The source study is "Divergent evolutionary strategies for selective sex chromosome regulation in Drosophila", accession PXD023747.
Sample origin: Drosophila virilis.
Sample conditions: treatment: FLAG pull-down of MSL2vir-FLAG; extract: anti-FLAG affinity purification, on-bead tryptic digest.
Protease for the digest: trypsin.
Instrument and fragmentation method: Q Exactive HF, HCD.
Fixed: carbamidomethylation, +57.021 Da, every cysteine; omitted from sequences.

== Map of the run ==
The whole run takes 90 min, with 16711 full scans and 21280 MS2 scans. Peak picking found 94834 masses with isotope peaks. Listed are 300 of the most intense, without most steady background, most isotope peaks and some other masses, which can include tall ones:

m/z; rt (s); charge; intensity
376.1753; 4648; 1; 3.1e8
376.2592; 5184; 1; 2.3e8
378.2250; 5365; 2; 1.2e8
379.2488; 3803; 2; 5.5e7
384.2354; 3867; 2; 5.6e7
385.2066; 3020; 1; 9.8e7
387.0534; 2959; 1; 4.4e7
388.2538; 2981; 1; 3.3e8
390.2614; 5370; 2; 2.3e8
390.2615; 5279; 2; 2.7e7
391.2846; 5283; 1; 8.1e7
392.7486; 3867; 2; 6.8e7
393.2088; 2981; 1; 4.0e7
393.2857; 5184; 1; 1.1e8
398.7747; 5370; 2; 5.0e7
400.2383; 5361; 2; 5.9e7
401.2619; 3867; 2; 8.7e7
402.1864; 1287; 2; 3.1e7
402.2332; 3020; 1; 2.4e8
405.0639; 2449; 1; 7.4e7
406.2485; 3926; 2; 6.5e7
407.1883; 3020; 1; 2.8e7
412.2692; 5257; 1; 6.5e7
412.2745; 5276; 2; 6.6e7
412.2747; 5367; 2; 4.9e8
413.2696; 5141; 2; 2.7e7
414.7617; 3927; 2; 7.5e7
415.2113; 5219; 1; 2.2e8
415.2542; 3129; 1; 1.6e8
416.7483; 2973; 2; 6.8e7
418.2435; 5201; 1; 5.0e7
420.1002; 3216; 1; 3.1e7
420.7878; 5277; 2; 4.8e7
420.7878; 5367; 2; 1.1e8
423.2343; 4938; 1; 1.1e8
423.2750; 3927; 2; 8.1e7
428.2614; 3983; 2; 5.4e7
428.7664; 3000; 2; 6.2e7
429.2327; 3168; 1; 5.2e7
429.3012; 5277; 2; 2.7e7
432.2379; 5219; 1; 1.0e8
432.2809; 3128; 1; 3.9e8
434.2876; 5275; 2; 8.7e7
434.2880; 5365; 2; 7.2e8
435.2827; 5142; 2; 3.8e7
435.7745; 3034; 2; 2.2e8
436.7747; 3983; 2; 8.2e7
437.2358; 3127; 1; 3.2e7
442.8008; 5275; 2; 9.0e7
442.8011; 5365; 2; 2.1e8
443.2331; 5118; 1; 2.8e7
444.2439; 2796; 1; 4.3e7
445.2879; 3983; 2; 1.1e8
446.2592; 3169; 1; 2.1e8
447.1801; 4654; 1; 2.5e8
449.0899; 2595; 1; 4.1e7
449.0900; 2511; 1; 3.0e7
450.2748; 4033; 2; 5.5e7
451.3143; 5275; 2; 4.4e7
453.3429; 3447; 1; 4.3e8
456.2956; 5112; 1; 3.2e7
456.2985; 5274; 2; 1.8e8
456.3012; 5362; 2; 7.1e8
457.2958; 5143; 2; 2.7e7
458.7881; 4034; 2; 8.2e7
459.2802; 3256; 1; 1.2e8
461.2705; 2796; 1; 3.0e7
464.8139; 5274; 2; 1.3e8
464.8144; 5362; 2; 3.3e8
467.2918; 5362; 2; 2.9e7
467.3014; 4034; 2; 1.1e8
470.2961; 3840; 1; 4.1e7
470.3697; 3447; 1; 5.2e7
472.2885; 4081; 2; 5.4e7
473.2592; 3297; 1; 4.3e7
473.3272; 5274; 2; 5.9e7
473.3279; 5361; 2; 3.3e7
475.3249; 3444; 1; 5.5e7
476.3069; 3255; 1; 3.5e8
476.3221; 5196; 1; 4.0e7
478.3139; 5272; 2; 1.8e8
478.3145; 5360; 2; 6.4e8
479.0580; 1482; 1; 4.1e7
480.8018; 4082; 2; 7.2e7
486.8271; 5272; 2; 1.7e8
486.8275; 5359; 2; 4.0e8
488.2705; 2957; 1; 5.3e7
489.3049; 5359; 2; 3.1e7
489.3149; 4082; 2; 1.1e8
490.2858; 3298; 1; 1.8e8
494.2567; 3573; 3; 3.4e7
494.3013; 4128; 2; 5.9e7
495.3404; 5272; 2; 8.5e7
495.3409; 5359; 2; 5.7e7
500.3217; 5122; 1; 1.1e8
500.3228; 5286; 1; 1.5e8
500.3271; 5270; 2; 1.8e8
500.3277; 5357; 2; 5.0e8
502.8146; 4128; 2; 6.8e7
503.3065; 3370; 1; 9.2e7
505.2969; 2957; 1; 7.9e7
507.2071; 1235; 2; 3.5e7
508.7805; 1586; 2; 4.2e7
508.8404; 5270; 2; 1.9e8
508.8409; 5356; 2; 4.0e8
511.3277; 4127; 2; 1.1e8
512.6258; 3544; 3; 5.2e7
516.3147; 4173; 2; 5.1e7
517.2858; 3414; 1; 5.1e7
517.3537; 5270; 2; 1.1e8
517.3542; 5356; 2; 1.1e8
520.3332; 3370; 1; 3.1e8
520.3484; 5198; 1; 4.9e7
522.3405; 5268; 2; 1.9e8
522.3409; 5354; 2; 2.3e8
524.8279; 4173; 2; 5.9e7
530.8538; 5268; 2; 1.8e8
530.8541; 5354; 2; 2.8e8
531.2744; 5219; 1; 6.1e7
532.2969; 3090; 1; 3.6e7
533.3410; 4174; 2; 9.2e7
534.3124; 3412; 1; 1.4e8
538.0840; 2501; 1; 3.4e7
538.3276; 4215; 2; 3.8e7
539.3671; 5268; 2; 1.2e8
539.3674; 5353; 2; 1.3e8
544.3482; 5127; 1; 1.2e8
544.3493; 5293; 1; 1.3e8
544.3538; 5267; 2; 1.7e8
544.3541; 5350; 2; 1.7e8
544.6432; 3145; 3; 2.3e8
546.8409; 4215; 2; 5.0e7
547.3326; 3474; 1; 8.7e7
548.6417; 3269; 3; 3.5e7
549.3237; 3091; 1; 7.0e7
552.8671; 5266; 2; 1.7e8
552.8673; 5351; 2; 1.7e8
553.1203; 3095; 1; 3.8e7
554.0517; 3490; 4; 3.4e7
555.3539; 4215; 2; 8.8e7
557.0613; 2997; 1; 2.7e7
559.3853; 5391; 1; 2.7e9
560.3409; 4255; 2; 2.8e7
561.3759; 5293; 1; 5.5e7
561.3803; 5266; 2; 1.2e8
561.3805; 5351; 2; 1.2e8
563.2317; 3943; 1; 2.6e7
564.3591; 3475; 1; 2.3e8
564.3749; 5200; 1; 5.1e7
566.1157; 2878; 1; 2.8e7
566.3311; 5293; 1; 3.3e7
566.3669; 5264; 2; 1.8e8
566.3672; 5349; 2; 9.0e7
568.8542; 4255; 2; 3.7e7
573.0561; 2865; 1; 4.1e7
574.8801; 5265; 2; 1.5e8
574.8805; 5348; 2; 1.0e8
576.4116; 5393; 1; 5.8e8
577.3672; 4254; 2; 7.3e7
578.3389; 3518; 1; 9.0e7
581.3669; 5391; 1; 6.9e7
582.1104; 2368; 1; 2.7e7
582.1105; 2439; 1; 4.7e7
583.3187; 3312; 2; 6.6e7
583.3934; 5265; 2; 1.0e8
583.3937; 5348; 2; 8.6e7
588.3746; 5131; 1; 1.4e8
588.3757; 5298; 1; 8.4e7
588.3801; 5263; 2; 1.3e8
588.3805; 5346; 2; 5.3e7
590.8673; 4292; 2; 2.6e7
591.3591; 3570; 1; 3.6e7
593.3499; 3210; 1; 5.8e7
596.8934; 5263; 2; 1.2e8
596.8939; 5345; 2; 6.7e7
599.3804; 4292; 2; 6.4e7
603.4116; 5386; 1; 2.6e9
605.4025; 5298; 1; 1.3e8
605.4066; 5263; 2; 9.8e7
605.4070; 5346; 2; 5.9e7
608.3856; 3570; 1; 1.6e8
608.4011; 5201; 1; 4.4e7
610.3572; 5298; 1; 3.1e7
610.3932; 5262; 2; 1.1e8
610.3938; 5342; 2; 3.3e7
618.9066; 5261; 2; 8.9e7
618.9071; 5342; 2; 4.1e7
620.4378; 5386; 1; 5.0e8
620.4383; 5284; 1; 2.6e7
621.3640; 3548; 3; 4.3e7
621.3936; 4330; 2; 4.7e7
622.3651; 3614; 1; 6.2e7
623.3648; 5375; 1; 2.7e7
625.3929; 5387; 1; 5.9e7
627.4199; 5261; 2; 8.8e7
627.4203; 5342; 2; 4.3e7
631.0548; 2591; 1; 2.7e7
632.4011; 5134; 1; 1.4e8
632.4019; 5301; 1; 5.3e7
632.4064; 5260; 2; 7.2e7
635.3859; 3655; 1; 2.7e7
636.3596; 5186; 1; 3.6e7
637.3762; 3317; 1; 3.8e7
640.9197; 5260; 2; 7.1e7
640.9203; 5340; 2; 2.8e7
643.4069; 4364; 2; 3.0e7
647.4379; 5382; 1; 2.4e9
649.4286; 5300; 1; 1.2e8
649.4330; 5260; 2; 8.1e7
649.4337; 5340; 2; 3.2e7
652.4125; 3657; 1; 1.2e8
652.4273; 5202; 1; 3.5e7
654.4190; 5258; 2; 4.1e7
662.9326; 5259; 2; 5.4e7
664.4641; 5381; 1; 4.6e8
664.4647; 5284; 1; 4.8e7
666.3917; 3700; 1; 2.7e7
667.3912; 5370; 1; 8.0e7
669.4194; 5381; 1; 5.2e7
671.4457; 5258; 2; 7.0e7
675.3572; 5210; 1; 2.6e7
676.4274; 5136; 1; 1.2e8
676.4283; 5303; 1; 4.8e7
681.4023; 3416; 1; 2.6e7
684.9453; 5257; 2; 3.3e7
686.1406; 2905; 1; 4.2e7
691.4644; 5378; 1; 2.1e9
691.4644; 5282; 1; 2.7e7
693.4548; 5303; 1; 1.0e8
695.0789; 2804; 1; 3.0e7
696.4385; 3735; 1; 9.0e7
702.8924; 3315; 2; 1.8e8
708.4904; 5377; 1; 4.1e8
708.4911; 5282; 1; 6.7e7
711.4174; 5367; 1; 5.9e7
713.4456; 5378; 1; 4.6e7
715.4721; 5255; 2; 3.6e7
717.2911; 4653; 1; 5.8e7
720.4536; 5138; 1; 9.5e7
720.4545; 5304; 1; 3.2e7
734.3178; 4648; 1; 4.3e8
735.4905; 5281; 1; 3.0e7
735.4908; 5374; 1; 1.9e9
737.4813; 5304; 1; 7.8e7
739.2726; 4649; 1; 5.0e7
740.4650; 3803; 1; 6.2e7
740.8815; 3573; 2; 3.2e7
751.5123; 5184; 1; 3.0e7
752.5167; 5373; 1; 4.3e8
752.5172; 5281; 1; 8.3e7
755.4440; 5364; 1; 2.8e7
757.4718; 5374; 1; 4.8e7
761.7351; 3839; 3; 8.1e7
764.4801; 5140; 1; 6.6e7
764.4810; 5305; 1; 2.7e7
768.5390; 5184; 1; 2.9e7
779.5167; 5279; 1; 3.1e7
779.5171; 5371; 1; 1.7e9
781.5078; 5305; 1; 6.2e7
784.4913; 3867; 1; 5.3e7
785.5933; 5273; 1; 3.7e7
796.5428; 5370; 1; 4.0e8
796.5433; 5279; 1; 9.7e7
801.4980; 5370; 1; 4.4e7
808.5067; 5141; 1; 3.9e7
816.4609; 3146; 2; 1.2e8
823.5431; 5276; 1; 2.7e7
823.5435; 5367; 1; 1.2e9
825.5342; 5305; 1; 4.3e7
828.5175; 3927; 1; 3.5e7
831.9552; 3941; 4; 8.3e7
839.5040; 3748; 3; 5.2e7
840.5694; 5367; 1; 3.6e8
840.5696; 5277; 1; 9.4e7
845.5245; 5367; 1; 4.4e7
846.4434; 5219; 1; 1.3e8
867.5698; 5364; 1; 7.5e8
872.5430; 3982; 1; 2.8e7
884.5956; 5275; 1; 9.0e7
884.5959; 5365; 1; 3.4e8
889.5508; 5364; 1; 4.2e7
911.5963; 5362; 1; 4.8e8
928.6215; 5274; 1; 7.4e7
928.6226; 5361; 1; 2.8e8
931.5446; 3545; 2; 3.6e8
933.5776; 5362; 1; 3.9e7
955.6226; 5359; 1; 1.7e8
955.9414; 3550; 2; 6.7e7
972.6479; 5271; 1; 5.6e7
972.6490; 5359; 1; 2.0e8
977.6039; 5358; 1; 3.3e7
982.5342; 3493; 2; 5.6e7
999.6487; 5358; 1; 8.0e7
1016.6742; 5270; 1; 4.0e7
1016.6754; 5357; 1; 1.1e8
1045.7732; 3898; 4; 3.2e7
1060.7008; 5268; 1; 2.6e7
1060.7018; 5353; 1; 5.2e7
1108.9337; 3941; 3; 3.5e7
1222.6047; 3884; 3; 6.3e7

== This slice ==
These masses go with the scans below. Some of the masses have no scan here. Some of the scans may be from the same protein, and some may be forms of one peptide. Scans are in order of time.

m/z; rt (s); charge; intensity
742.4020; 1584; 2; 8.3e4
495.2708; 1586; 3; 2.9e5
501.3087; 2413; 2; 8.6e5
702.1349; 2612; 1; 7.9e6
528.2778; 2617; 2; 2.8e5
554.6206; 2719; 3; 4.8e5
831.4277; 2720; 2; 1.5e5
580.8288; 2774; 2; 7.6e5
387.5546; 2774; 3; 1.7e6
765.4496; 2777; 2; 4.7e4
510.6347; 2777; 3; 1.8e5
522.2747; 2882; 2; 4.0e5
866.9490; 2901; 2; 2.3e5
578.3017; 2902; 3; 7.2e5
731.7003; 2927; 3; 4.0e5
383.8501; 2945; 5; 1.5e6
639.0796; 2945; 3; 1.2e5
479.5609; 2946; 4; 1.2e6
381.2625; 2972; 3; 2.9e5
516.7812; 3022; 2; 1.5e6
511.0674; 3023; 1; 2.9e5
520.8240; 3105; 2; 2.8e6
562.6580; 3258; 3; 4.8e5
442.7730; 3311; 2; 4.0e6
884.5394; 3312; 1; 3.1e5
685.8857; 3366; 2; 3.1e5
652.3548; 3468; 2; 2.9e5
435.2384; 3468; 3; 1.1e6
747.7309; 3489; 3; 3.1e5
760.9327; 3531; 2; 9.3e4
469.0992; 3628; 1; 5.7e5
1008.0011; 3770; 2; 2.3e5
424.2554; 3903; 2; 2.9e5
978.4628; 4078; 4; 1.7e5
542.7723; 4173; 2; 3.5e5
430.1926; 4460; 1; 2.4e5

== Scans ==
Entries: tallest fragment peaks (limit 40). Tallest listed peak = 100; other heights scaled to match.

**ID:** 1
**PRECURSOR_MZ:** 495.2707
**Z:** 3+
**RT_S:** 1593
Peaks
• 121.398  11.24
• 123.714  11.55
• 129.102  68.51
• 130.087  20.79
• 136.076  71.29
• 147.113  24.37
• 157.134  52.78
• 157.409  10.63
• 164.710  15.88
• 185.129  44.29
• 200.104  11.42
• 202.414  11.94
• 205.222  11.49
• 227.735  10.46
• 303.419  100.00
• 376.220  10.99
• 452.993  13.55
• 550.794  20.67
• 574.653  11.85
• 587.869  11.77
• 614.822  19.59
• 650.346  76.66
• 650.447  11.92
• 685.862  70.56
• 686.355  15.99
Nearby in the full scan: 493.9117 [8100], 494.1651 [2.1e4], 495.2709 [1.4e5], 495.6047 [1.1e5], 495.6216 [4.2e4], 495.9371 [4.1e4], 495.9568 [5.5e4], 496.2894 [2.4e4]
Labelled peaks: 129.102: y1-H2O, 130.087: y1-NH3, 147.113: y1, 157.134: a2, 185.129: b2, 200.104: int. AQ, 376.220: y3, 550.794: y10²⁺, 614.822: y11²⁺, 650.346: y12²⁺, 685.862: y13²⁺
Possible identities:
1) LAAQNQRPASATQK [high, 90%]

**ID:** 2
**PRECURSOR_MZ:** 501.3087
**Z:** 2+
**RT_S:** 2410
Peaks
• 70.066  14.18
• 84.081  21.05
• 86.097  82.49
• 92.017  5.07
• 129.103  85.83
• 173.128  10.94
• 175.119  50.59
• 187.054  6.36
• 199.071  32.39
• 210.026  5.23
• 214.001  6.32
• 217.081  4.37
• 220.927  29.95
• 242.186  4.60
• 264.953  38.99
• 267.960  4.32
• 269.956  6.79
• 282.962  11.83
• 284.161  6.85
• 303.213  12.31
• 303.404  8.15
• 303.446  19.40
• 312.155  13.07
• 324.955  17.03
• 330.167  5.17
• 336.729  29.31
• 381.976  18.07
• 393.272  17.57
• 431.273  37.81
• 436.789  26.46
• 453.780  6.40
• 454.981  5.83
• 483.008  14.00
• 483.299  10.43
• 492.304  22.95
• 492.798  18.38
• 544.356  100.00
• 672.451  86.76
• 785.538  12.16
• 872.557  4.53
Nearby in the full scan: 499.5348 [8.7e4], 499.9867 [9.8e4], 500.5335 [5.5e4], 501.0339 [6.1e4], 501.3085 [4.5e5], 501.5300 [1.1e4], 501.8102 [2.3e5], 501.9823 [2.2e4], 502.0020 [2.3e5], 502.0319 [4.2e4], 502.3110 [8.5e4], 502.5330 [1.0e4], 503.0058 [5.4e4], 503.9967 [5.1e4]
Labelled peaks: 84.081: K-NH3 immonium, 86.097: L/I immonium, 175.119: y1, 199.071: b2-H2O, 217.081: b2, 242.186: int. LK, 303.213: y2, 312.155: b3-H2O, 330.167: b3, 336.729: y5²⁺, 393.272: y6²⁺, 431.273: y3, 436.789: y7²⁺, 492.304: prec-H2O²⁺, 492.798: prec-NH3²⁺, 544.356: y4, 672.451: y5, 785.538: y6, 872.557: y7
Possible identities:
1) [+42.0106]-SSLKLQKR [very high, 99%]

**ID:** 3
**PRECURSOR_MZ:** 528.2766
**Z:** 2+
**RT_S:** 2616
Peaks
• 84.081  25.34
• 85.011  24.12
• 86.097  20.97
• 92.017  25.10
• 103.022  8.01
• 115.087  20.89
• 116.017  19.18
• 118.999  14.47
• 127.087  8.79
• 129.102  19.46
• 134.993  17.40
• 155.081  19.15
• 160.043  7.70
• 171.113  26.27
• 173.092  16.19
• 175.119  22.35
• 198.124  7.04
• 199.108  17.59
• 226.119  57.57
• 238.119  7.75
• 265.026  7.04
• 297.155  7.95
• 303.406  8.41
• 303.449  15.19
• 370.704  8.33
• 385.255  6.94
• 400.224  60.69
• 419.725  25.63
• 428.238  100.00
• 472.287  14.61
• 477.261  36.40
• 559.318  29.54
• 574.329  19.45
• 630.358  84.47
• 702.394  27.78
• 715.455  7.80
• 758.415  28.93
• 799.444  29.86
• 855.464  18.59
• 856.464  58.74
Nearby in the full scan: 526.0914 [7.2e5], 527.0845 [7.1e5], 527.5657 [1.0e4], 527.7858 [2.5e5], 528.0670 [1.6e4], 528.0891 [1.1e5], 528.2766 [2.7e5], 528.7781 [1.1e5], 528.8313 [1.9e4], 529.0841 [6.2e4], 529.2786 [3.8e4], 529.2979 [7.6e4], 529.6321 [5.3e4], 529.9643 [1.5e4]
Labelled peaks: 86.097: L/I immonium, 173.092: a2, 175.119: y1, 297.155: int. APQ, 370.704: y7-H2O²⁺, 385.255: y3, 419.725: y8-NH3²⁺, 428.238: y8²⁺, 472.287: y4, 559.318: y5, 630.358: y6, 758.415: y7, 855.464: y8
Possible identities:
1) EAPQASSPLR [very high, 99%]

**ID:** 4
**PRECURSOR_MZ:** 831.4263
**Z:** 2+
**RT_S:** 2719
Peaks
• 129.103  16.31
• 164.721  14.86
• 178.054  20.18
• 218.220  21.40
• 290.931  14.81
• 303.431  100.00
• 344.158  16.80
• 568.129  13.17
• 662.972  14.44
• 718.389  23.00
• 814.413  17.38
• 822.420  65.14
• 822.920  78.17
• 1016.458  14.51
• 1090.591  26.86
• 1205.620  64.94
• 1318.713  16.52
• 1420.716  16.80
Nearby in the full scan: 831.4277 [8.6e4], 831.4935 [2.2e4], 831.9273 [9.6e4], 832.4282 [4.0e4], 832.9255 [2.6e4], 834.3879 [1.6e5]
Labelled peaks: 344.158: b3, 718.389: y6, 822.420: prec-H2O²⁺, 822.920: prec-NH3²⁺, 1090.591: y10, 1205.620: y11, 1318.713: y12
Possible identities:
1) QNTIDSATIKENTAR [high, 90%]

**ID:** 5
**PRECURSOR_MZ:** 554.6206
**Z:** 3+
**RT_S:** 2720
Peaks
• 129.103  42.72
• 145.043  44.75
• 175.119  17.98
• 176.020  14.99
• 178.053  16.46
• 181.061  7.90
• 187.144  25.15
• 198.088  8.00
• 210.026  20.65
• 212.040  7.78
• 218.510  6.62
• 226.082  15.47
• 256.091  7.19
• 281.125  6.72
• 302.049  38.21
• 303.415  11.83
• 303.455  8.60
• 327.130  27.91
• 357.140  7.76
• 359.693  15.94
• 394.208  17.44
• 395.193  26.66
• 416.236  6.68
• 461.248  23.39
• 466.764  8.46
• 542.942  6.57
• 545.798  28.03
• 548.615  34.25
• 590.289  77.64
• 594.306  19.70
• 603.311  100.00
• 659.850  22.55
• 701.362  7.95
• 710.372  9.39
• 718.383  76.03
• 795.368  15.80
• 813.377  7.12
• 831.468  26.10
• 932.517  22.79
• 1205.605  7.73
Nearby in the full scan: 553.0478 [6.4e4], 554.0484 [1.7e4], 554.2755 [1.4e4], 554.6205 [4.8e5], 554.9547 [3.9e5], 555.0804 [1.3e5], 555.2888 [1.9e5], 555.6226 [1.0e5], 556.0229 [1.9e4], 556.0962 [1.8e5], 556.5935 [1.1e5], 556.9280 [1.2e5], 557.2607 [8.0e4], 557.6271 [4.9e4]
Labelled peaks: 175.119: y1, 226.082: b2-NH3, 327.130: b3-NH3, 359.693: y6²⁺, 416.236: y7²⁺, 461.248: y4, 466.764: y8²⁺, 545.798: y10²⁺, 548.615: prec-H2O³⁺, 590.289: y5, 594.306: y11-H2O²⁺, 603.311: y11²⁺, 659.850: y12²⁺, 701.362: y6-NH3, 710.372: y13²⁺, 718.383: y6, 813.377: b8-H2O, 831.468: y7, 932.517: y8, 1205.605: y11
Possible identities:
1) QNTIDSATIKENTAR [very high, 99%]

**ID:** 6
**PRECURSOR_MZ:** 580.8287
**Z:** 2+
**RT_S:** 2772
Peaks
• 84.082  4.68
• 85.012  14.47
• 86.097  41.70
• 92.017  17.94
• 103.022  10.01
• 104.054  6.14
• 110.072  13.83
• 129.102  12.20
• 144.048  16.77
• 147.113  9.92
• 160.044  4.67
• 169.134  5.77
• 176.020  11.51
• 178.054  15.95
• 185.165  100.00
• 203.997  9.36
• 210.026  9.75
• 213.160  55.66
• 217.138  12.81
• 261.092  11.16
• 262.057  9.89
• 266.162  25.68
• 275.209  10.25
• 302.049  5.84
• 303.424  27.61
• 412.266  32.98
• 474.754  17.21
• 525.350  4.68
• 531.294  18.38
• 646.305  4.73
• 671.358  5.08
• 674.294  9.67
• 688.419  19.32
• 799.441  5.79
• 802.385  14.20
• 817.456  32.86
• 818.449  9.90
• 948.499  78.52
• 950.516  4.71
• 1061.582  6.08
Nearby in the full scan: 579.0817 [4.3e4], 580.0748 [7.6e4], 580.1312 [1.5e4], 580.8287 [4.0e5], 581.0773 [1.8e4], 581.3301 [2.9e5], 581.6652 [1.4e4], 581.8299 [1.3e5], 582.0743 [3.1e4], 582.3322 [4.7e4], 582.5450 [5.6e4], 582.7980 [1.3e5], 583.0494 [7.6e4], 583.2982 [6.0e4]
Labelled peaks: 84.082: K-NH3 immonium, 86.097: L/I immonium, 104.054: M immonium, 110.072: H immonium, 129.102: y1-H2O, 147.113: y1, 185.165: a2, 213.160: b2, 261.092: int. ME, 266.162: int. HK, 275.209: y2, 412.266: y3, 474.754: y7²⁺, 525.350: y4, 531.294: y8²⁺, 688.419: y5, 799.441: y6-H2O, 817.456: y6, 948.499: y7, 1061.582: y8
Possible identities:
1) VLMEYIHKK [very high, 99%]

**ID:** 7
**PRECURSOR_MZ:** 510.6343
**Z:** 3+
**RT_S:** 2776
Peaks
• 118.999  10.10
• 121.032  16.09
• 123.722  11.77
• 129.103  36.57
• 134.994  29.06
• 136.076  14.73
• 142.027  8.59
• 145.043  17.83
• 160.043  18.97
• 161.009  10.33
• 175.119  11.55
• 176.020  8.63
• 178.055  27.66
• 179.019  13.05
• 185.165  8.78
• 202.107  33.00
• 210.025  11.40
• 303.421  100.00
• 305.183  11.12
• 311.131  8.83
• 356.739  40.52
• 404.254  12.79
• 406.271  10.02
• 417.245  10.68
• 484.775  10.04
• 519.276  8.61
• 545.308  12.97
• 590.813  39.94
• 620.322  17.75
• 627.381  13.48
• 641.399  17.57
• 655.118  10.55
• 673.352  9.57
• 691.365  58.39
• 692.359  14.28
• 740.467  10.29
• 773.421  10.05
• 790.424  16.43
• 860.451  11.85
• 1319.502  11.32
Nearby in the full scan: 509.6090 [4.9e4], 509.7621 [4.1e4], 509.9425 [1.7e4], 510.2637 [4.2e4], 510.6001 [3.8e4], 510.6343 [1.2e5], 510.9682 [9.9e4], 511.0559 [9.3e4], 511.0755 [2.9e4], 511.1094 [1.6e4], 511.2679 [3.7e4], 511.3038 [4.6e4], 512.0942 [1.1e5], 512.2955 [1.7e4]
Labelled peaks: 129.103: a2, 305.183: y3, 404.254: y4, 519.276: y5, 620.322: y6, 627.381: b6, 673.352: y7-H2O, 691.365: y7, 740.467: b7, 790.424: y8
Possible identities:
1) VGKKDVLVATDVASK [very high, 99%]

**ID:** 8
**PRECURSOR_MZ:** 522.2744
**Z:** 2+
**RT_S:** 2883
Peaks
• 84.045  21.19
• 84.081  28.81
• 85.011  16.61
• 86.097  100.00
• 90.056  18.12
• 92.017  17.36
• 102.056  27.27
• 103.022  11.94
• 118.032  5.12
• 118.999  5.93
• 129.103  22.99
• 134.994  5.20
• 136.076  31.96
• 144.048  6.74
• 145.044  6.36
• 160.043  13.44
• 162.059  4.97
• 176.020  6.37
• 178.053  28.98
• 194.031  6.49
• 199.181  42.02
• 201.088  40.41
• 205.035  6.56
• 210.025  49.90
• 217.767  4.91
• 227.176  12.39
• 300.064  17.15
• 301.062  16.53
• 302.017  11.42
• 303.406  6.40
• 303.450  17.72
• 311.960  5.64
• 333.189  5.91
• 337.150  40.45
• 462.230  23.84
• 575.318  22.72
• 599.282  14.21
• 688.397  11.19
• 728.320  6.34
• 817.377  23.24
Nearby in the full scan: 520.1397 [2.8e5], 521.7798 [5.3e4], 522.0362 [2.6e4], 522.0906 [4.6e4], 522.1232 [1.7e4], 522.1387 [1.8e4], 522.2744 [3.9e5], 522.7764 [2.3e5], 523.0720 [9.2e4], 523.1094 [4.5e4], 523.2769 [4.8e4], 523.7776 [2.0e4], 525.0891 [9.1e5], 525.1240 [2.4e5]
Labelled peaks: nothing assigned
Possible identities: unknown

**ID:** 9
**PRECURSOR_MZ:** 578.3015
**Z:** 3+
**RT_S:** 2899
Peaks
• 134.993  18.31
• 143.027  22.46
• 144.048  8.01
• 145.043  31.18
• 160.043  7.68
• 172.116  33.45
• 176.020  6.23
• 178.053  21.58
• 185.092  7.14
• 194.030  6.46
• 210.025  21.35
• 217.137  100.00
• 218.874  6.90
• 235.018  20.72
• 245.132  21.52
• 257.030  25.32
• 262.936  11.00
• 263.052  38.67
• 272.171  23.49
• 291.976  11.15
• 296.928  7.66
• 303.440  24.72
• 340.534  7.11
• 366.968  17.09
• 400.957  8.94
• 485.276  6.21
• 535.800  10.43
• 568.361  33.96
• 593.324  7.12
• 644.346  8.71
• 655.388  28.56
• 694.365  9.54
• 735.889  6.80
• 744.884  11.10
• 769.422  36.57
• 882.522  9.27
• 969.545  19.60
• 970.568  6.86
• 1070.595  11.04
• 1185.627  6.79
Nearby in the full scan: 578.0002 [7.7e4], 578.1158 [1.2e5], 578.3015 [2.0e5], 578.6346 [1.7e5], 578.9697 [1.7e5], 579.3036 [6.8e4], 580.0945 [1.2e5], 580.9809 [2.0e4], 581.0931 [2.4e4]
Labelled peaks: 185.092: int. SP, 217.137: a2, 245.132: b2, 272.171: y2, 485.276: y9²⁺, 535.800: y10²⁺, 568.361: y5, 593.324: y11²⁺, 655.388: y6, 694.365: y13²⁺, 735.889: y14-H2O²⁺, 744.884: y14²⁺, 769.422: y7, 882.522: y8, 969.545: y9, 1070.595: y10, 1185.627: y11
Possible identities:
1) MLTTTDTSLNSPAKPR [very high, 99%]

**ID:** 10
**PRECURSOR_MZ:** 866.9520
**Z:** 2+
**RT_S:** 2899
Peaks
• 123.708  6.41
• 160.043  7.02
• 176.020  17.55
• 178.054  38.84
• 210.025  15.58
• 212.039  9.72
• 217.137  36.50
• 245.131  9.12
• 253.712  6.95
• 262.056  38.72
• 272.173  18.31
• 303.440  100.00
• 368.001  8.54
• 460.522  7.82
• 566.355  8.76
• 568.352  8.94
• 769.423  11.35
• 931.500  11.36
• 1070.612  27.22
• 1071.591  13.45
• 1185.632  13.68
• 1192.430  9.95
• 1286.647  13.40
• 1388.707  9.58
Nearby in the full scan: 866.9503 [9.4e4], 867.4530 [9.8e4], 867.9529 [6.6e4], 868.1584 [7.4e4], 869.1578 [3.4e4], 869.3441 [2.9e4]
Same neutral mass as scan 9, in a different charge state and at about the same time. The peaks in common include scan 9's b2, y2, y5, y7, y10 and y11.
Labelled peaks: 217.137: a2, 245.131: b2, 272.173: y2, 568.352: y5, 769.423: y7, 1070.612: y10, 1185.632: y11, 1286.647: y12
Possible identities:
1) MLTTTDTSLNSPAKPR [high, 90%]

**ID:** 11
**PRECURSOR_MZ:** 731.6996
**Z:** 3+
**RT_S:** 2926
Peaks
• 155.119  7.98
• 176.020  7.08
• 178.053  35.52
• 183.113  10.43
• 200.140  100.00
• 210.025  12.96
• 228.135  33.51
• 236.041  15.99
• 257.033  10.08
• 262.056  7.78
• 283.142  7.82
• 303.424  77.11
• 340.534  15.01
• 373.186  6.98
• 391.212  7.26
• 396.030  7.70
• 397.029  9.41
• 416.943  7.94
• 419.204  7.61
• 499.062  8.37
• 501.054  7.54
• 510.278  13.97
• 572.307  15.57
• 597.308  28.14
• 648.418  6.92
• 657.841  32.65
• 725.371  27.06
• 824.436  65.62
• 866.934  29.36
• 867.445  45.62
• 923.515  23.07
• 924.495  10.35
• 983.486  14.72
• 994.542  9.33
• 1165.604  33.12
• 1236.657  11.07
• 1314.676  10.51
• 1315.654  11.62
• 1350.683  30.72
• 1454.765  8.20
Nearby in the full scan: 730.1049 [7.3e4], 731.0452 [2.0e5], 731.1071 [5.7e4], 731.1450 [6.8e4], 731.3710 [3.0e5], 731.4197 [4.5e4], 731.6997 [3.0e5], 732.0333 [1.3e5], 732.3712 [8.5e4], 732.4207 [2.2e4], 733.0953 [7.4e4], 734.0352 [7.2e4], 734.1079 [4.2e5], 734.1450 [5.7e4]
Labelled peaks: 200.140: a2, 228.135: b2, 510.278: y4, 597.308: y5, 725.371: y6, 824.436: y7, 923.515: y8, 994.542: y9, 1165.604: y11, 1236.657: y12, 1350.683: y13
Possible identities:
1) NISGNEAGVNAGNAVVQSPTHR at M+1 [high, 85%]

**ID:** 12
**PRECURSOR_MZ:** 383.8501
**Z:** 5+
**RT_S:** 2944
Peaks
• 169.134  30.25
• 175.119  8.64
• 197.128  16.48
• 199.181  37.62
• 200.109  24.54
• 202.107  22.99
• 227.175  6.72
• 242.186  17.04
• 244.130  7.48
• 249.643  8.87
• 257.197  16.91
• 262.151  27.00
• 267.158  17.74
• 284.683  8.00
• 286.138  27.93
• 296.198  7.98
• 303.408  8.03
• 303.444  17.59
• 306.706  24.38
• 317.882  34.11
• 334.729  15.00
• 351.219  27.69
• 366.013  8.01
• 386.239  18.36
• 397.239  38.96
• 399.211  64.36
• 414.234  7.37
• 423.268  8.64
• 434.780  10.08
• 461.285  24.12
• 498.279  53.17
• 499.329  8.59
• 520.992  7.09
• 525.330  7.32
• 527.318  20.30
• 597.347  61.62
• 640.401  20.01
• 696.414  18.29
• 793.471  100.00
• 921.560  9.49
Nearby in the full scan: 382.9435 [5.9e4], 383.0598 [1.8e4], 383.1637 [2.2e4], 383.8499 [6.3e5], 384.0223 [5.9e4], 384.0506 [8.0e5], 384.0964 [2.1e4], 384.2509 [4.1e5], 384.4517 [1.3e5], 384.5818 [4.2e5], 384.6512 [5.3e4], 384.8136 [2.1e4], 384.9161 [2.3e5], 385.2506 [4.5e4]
Labelled peaks: 169.134: b3-H2O²⁺, 175.119: y1, 197.128: int. PV, 199.181: a2, 200.109: y3²⁺, 227.175: b2, 242.186: int. IK, 244.130: int. KD, 249.643: y4²⁺, 257.197: int. KK, 262.151: y2, 286.138: int. DGL, 296.198: int. PVV, 397.239: y7²⁺, 399.211: y3, 414.234: int. IKDG, 461.285: y8²⁺, 498.279: y4, 520.992: y14³⁺, 525.330: y9²⁺, 527.318: b5, 597.347: y5, 640.401: b6, 696.414: y6, 793.471: y7, 921.560: y8
Possible identities:
1) LIKDGLIIKKPVVVHSR [very high, 99%]

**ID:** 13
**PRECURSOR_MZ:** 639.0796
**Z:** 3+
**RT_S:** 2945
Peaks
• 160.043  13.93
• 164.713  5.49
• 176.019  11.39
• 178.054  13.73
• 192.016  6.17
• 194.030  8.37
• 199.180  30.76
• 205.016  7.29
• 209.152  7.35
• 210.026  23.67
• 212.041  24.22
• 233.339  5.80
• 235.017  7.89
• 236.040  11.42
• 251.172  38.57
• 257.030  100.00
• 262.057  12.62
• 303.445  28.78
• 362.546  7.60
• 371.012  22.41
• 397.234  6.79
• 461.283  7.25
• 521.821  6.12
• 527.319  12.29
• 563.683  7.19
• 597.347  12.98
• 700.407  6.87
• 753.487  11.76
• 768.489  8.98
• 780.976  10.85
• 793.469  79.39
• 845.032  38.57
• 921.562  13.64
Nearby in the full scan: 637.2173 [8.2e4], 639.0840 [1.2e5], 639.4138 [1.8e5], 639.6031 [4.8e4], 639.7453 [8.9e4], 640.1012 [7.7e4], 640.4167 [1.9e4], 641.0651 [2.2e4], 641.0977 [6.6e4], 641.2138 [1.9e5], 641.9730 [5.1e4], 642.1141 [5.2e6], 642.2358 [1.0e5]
The same neutral mass as scan 12, at another charge and at about the same time. Recurring here: scan 12's b5, y5, y7, y7²⁺, y8 and y8²⁺.
Labelled peaks: 199.180: a2, 397.234: y7²⁺, 461.283: y8²⁺, 527.319: b5, 597.347: y5, 753.487: b7, 780.976: y14²⁺, 793.469: y7, 845.032: y15²⁺, 921.562: y8
Possible identities:
1) LIKDGLIIKKPVVVHSR [high, 90%]

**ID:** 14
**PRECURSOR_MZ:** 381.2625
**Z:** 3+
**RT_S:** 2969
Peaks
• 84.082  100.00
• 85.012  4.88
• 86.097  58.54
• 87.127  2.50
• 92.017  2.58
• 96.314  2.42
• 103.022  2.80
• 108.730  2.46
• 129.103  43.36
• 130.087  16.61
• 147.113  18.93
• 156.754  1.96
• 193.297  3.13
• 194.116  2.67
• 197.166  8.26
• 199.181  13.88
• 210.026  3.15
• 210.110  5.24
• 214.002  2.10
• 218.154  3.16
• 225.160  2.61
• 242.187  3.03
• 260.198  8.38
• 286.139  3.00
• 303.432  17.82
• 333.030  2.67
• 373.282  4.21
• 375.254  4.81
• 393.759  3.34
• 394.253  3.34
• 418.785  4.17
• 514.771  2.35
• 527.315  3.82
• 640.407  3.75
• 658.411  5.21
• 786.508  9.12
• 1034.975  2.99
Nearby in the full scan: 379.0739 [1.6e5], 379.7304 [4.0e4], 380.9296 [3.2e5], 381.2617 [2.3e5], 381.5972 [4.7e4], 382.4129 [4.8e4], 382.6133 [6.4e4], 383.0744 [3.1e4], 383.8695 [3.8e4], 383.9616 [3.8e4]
Labelled peaks: 84.082: K-NH3 immonium, 86.097: L/I immonium, 129.103: y1-H2O, 130.087: y1-NH3, 147.113: y1, 225.160: b2-NH3, 242.187: b2, 260.198: y2, 286.139: int. DGL, 373.282: y3, 375.254: prec-NH3³⁺, 393.759: y7²⁺, 640.407: y6-H2O, 658.411: y6, 786.508: y7
Possible identities:
1) KLIKDGLIIK at M+1 [very high, 99%]

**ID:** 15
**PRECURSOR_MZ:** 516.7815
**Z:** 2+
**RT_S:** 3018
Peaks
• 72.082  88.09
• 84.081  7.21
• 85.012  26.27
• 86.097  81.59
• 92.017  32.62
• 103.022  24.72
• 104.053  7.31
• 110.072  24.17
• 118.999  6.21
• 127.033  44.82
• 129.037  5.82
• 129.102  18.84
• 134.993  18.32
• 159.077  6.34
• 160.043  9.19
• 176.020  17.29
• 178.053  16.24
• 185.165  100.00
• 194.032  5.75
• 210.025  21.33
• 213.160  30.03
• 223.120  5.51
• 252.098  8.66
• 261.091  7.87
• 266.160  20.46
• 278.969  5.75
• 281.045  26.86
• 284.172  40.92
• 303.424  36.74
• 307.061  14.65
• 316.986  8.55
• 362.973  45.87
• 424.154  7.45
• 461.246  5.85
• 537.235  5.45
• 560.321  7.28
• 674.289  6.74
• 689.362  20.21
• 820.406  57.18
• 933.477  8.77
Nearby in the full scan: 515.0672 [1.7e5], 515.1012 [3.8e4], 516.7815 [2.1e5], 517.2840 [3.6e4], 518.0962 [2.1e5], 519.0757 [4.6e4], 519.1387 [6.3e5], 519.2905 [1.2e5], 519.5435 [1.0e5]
Compared with scan 6, this peptide measures about 128.09 Da lighter. Recurring here: that scan's b2. Moved by the same mass: scan 6's y3 to 284.172 (y2 here), y5 to 560.321 (y4 here), y6 to 689.362 (y5 here), y7 to 820.406 (y6 here).
Labelled peaks: 72.082: V immonium, 84.081: K-NH3 immonium, 86.097: L/I immonium, 104.053: M immonium, 110.072: H immonium, 129.102: y1-H2O, 185.165: a2, 213.160: b2, 261.091: int. ME, 266.160: y2-H2O, 284.172: y2, 424.154: int. MEY, 537.235: int. LMEY, 560.321: y4, 689.362: y5, 820.406: y6
Possible identities:
1) VLMEYIHK [very high, 99%]

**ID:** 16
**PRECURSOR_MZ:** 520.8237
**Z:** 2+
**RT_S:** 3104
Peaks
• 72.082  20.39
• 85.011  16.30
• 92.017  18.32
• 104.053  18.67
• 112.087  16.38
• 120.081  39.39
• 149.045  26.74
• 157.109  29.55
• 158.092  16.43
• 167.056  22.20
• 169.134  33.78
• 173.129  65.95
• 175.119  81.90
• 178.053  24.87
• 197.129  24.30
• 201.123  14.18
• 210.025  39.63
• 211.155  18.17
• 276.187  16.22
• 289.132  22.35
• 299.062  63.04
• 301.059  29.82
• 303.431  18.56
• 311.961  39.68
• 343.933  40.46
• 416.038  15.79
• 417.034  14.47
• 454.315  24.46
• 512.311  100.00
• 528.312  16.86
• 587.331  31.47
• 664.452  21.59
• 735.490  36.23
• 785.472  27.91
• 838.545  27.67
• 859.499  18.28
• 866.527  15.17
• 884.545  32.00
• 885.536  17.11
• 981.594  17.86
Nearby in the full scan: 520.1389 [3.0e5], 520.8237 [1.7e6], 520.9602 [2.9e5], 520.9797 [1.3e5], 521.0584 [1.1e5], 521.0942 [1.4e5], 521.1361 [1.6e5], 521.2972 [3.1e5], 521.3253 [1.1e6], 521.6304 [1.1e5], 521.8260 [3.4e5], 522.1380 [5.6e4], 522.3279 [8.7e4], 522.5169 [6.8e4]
Labelled peaks: 72.082: V immonium, 104.053: M immonium, 112.087: R-NH3 immonium, 157.109: y1-H2O, 158.092: y1-NH3, 175.119: y1, 276.187: b5²⁺, 289.132: y2-NH3, 454.315: b4, 512.311: prec-NH3²⁺, 587.331: y5, 664.452: b6, 735.490: b7, 785.472: y7, 866.527: b8, 884.545: y8
Possible identities:
1) RVVVPIAMR [very high, 99%]

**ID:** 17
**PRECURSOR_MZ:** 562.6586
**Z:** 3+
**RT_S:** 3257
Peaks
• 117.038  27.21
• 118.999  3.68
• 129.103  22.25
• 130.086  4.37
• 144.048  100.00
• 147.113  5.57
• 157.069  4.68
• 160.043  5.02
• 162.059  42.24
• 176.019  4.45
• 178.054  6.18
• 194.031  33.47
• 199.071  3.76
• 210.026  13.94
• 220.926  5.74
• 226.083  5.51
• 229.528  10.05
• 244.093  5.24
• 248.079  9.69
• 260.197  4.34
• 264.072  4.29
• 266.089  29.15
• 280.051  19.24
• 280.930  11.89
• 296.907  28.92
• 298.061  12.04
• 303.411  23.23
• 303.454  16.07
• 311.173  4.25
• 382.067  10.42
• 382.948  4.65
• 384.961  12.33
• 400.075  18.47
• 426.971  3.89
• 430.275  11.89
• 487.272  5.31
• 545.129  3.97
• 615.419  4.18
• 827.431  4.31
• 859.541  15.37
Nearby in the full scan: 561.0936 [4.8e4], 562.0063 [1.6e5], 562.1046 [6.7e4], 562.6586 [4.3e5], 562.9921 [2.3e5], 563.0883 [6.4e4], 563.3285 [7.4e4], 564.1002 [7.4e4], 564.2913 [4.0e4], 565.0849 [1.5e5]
Labelled peaks: 129.103: y1-H2O, 130.086: y1-NH3, 147.113: y1, 226.083: b2-H2O, 244.093: b2, 260.197: y2, 430.275: y7²⁺, 615.419: y5, 827.431: b8, 859.541: y7
Possible identities:
1) ENIAKAAEPFNKIIK [high, 90%]

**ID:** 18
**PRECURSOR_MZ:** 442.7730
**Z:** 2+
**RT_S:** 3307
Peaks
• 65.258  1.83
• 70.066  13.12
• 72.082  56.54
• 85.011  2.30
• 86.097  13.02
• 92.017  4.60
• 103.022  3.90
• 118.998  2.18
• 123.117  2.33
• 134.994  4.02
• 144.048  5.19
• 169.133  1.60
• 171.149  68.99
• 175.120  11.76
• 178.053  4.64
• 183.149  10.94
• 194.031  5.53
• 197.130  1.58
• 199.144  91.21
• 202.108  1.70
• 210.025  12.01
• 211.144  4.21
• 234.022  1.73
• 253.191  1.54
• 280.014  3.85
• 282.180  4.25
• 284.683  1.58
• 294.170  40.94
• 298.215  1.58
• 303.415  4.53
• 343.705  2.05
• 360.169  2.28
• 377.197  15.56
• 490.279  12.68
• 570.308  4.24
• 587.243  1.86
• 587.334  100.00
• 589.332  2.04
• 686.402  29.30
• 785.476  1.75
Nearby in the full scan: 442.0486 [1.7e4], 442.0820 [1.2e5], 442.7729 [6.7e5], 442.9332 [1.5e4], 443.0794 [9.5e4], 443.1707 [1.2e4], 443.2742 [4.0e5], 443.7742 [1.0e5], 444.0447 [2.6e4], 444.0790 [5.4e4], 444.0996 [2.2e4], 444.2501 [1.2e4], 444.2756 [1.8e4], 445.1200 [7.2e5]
Relative to scan 16, the neutral mass is about 156.10 Da lighter. Recurring here: that scan's y1, y5 and y7. Shifted by that mass: scan 16's b4 to 298.215 (b3 here).
Labelled peaks: 70.066: P immonium, 72.082: V immonium, 86.097: L/I immonium, 169.133: int. VP-CO, 171.149: a2, 175.120: y1, 183.149: int. PI-CO, 197.130: int. VP, 199.144: b2, 211.144: int. PI, 282.180: int. PIA, 294.170: y5²⁺, 298.215: b3, 343.705: y6²⁺, 360.169: y3-NH3, 377.197: y3, 490.279: y4, 570.308: y5-NH3, 587.334: y5, 686.402: y6, 785.476: y7
Possible identities:
1) VVVPIAMR [very high, 99%]

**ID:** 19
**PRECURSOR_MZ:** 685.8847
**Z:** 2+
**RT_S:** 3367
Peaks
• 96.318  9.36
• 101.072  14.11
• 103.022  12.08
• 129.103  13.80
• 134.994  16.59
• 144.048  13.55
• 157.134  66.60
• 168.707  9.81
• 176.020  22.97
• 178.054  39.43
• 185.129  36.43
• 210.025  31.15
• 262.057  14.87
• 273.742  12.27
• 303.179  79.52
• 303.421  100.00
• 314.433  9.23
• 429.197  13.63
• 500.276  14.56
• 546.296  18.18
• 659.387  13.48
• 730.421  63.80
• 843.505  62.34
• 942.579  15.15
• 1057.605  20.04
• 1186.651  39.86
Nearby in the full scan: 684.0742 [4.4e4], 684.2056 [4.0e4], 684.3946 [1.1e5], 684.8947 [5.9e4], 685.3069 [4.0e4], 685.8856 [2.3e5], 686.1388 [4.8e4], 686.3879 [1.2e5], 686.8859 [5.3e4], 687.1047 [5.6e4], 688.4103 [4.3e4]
Labelled peaks: 101.072: Q immonium, 157.134: a2, 185.129: b2, 303.179: y2, 429.197: b4, 546.296: y4, 659.387: y5, 730.421: y6, 843.505: y7, 942.579: y8, 1057.605: y9, 1186.651: y10
Possible identities:
1) ALEDVLALKDQR [very high, 99%]

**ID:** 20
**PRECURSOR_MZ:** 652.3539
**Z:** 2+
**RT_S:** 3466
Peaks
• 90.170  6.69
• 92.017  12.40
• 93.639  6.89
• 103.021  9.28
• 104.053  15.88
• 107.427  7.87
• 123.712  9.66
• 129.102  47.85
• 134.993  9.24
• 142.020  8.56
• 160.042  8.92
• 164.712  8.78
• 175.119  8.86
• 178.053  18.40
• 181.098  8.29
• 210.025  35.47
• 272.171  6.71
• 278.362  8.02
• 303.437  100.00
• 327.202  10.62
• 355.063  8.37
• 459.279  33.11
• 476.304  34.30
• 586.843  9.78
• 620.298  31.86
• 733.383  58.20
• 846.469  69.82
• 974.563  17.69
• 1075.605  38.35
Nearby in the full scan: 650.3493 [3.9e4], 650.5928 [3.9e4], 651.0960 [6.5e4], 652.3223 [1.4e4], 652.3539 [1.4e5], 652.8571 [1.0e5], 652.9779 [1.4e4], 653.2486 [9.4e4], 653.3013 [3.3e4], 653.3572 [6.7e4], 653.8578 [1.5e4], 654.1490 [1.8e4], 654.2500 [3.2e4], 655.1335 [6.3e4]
Labelled peaks: 104.053: M immonium, 175.119: y1, 327.202: int. PTK, 586.843: y9²⁺, 620.298: y4, 733.383: y5, 846.469: y6, 974.563: y7, 1075.605: y8
Possible identities:
1) MPTKLLWMQR [very high, 99%]

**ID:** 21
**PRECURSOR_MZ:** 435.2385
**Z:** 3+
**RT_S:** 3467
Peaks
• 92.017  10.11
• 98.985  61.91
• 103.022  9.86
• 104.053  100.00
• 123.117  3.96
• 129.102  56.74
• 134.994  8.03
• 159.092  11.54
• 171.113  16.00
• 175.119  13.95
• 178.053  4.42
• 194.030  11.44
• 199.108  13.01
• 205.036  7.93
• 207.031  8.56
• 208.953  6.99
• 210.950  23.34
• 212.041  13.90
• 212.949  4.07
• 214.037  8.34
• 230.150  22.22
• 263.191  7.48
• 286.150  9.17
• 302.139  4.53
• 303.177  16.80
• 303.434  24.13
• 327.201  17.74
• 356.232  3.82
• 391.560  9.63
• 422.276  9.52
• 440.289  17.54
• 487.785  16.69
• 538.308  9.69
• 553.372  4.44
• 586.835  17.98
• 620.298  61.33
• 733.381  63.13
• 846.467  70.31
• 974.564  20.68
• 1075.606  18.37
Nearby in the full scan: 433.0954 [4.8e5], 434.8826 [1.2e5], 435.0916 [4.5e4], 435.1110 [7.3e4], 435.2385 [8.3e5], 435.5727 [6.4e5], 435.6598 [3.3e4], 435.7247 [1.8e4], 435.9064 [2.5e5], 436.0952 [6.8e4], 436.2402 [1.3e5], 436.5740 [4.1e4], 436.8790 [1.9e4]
The same neutral mass as scan 20, in a different charge state and at about the same time. The peaks in common include that scan's y1, y4, y5, y6, y7, y8 and y9²⁺.
Labelled peaks: 104.053: M immonium, 159.092: W immonium, 171.113: int. PT-CO, 175.119: y1, 199.108: int. PT, 230.150: int. TK, 286.150: y2-NH3, 302.139: y4-NH3²⁺, 303.177: y2, 327.201: int. PTK, 391.560: y9³⁺, 440.289: int. PTKL, 487.785: y7²⁺, 538.308: y8²⁺, 553.372: int. PTKLL, 586.835: y9²⁺, 620.298: y4, 733.381: y5, 846.467: y6, 974.564: y7, 1075.606: y8
Possible identities:
1) MPTKLLWMQR [very high, 99%]

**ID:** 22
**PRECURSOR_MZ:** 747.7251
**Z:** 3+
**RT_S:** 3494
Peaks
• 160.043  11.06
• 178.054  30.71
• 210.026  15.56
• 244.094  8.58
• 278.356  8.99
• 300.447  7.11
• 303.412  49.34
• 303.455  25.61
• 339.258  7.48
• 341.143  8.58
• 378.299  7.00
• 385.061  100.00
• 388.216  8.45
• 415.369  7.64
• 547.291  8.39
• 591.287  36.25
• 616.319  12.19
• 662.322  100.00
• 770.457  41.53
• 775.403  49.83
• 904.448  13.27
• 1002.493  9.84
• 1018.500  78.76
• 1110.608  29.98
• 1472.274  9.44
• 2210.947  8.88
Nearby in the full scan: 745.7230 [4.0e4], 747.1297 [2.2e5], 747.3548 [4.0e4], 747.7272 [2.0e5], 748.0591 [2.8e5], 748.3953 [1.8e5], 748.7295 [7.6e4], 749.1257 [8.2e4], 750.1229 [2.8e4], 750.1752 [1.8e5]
Labelled peaks: 244.094: int. NE, 547.291: b9-NH3²⁺, 591.287: y5, 662.322: y6, 770.457: b6, 775.403: y7, 904.448: y8, 1018.500: y9, 1110.608: b9
Possible identities:
1) KKVWLDPNEINEIANTNSR [high, 90%]

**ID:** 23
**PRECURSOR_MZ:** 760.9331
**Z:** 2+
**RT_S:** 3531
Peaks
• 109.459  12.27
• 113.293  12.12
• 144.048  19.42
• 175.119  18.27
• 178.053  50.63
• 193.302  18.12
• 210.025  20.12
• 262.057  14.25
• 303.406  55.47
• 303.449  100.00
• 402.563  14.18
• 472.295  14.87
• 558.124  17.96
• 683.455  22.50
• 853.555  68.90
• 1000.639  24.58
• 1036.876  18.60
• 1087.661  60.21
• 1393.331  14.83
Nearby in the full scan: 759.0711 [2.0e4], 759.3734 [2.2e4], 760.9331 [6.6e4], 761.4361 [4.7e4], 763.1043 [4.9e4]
Labelled peaks: 175.119: y1, 683.455: y6, 853.555: y8, 1000.639: y9, 1087.661: y10
Possible identities:
1) GFTQSFGIVAPIKR [high, 90%]

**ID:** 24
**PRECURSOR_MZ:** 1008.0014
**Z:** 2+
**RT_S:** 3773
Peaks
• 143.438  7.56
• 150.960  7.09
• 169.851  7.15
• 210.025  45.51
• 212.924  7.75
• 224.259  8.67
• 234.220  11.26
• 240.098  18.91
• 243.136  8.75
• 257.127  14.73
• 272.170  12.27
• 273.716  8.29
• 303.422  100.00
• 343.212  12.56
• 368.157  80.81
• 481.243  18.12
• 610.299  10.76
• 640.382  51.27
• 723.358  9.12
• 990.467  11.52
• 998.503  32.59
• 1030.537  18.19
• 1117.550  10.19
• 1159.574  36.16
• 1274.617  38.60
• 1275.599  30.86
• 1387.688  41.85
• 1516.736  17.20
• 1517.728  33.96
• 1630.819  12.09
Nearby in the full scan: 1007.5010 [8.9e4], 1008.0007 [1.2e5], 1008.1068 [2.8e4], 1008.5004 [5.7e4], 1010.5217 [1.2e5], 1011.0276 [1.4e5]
Labelled peaks: 240.098: b2-NH3, 243.136: int. LE, 257.127: b2, 272.170: y2, 343.212: y3, 368.157: b3-NH3, 481.243: b4-NH3, 610.299: b5-NH3, 640.382: y6, 723.358: b6-NH3, 998.503: prec-H2O²⁺, 1030.537: y9, 1159.574: y10, 1274.617: y11, 1387.688: y12, 1516.736: y13, 1517.728: y13 13C
Possible identities:
1) QQQLELDEENFPSLAPR at M+1 [very high, 99%]

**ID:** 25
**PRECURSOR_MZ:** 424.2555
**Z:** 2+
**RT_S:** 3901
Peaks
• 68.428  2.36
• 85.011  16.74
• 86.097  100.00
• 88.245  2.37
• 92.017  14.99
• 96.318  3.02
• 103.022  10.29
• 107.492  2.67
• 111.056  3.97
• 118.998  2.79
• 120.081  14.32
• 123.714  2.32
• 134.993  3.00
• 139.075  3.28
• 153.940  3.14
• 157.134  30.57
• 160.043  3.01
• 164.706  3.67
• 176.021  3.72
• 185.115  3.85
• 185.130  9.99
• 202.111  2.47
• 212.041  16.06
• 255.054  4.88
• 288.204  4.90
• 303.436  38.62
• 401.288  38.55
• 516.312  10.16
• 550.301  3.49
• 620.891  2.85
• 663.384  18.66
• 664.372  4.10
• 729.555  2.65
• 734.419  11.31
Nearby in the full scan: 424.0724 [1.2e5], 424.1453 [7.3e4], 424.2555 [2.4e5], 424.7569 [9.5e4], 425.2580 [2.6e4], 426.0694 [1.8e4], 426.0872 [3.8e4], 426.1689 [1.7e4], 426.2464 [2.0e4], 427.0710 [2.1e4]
Labelled peaks: 86.097: L/I immonium, 120.081: F immonium, 157.134: a2, 185.130: b2, 288.204: y2, 401.288: y3, 516.312: y4, 663.384: y5, 734.419: y6
Possible identities:
1) IAFDLRL [very high, 99%]

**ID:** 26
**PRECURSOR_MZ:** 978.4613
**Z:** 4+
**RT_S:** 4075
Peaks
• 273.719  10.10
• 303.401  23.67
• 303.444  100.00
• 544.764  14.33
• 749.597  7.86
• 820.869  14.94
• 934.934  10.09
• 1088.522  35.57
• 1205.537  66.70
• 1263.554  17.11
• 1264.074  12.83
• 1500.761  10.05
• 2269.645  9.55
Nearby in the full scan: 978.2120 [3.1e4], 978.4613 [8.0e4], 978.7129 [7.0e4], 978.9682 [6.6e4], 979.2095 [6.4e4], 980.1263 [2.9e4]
Labelled peaks: 544.764: b10²⁺, 820.869: y13²⁺, 934.934: y15²⁺, 1088.522: b10, 1205.537: y20²⁺, 1500.761: b14
Possible identities:
1) STTDREGIVELALDPSELDLDNDAMAQRYEQQMR at M+1 [low, 60%]

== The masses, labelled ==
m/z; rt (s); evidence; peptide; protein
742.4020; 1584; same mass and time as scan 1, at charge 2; LAAQNQRPASATQK; MAP/microtubule affinity-regulating kinase 3 (B4LNW1)
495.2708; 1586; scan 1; LAAQNQRPASATQK; MAP/microtubule affinity-regulating kinase 3 (B4LNW1)
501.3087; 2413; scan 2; [+42.0106]-SSLKLQKR; Ribosomal protein L19 (B4LL16)
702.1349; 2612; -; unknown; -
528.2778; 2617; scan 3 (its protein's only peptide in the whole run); EAPQASSPLR; non-specific serine/threonine protein kinase (B4LWJ0) (rests on one peptide)
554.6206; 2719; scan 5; QNTIDSATIKENTAR; MAP/microtubule affinity-regulating kinase 3 (B4LNW1)
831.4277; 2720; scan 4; QNTIDSATIKENTAR; MAP/microtubule affinity-regulating kinase 3 (B4LNW1)
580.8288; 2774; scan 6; VLMEYIHKK; Ribosomal protein L19 (B4LL16)
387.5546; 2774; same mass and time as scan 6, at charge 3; VLMEYIHKK; Ribosomal protein L19 (B4LL16)
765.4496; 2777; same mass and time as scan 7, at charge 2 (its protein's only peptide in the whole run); VGKKDVLVATDVASK; RNA helicase (A0A0Q9VZM8) (rests on one peptide)
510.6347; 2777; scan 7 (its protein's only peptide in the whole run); VGKKDVLVATDVASK; RNA helicase (A0A0Q9VZM8) (rests on one peptide)
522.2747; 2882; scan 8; unknown; -
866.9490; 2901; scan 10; MLTTTDTSLNSPAKPR; MAP/microtubule affinity-regulating kinase 3 (B4LNW1)
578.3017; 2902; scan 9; MLTTTDTSLNSPAKPR; MAP/microtubule affinity-regulating kinase 3 (B4LNW1)
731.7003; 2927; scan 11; NISGNEAGVNAGNAVVQSPTHR at M+1; MAP/microtubule affinity-regulating kinase 3 (B4LNW1)
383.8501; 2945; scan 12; LIKDGLIIKKPVVVHSR; Ribosomal protein L19 (B4LL16)
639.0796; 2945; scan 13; LIKDGLIIKKPVVVHSR; Ribosomal protein L19 (B4LL16)
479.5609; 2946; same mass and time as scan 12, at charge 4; LIKDGLIIKKPVVVHSR; Ribosomal protein L19 (B4LL16)
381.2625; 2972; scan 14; KLIKDGLIIK at M+1; Ribosomal protein L19 (B4LL16)
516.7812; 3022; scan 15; VLMEYIHK; Ribosomal protein L19 (B4LL16)
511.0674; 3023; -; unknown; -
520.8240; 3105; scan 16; RVVVPIAMR; Large ribosomal subunit protein uL13 (B4M520)
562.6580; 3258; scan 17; ENIAKAAEPFNKIIK; Large ribosomal subunit protein uL13 (B4M520)
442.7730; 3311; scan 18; VVVPIAMR; Large ribosomal subunit protein uL13 (B4M520)
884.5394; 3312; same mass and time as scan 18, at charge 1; VVVPIAMR; Large ribosomal subunit protein uL13 (B4M520)
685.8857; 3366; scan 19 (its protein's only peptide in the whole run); ALEDVLALKDQR; PSP proline-rich domain-containing protein (B4LT17) (rests on one peptide)
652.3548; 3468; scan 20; MPTKLLWMQR; Ribosomal protein L19 (B4LL16)
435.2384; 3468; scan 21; MPTKLLWMQR; Ribosomal protein L19 (B4LL16)
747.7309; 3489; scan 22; KKVWLDPNEINEIANTNSR; Ribosomal protein L19 (B4LL16)
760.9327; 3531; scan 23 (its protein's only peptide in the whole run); GFTQSFGIVAPIKR; Uncharacterized protein (B4M1I2) (rests on one peptide)
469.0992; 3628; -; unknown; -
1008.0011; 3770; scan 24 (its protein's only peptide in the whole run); QQQLELDEENFPSLAPR at M+1; Bystin (B4MAT2) (rests on one peptide)
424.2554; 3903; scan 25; IAFDLRL; MAP/microtubule affinity-regulating kinase 3 (B4LNW1)
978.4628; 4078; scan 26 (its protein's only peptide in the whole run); STTDREGIVELALDPSELDLDNDAMAQRYEQQMR at M+1 (uncertain); PSP proline-rich domain-containing protein (B4LT17), if the peptide is right (rests on one peptide)
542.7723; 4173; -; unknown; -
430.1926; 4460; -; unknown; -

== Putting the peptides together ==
- Scans 1, 4, 5, 9, 10, 11 and 25: 5 peptides of MAP/microtubule affinity-regulating kinase 3 (Dvir\GJ20472, B4LNW1). These scans cover residues 820-841, 911-955 and 1197-1203 of its 1203 residues.
- Scans 2, 6, 12, 13, 14, 15, 20, 21 and 22: 7 peptides of Ribosomal protein L19 (Dvir\GJ22263, B4LL16). These scans cover residues 2-9, 20-38, 43-60, 89-98 and 137-145 of its 203 residues.
- Scans 16, 17 and 18: 3 peptides of Large ribosomal subunit protein uL13 (Dvir\GJ11043, B4M520). These scans cover residues 119-127 and 185-199 of its 205 residues.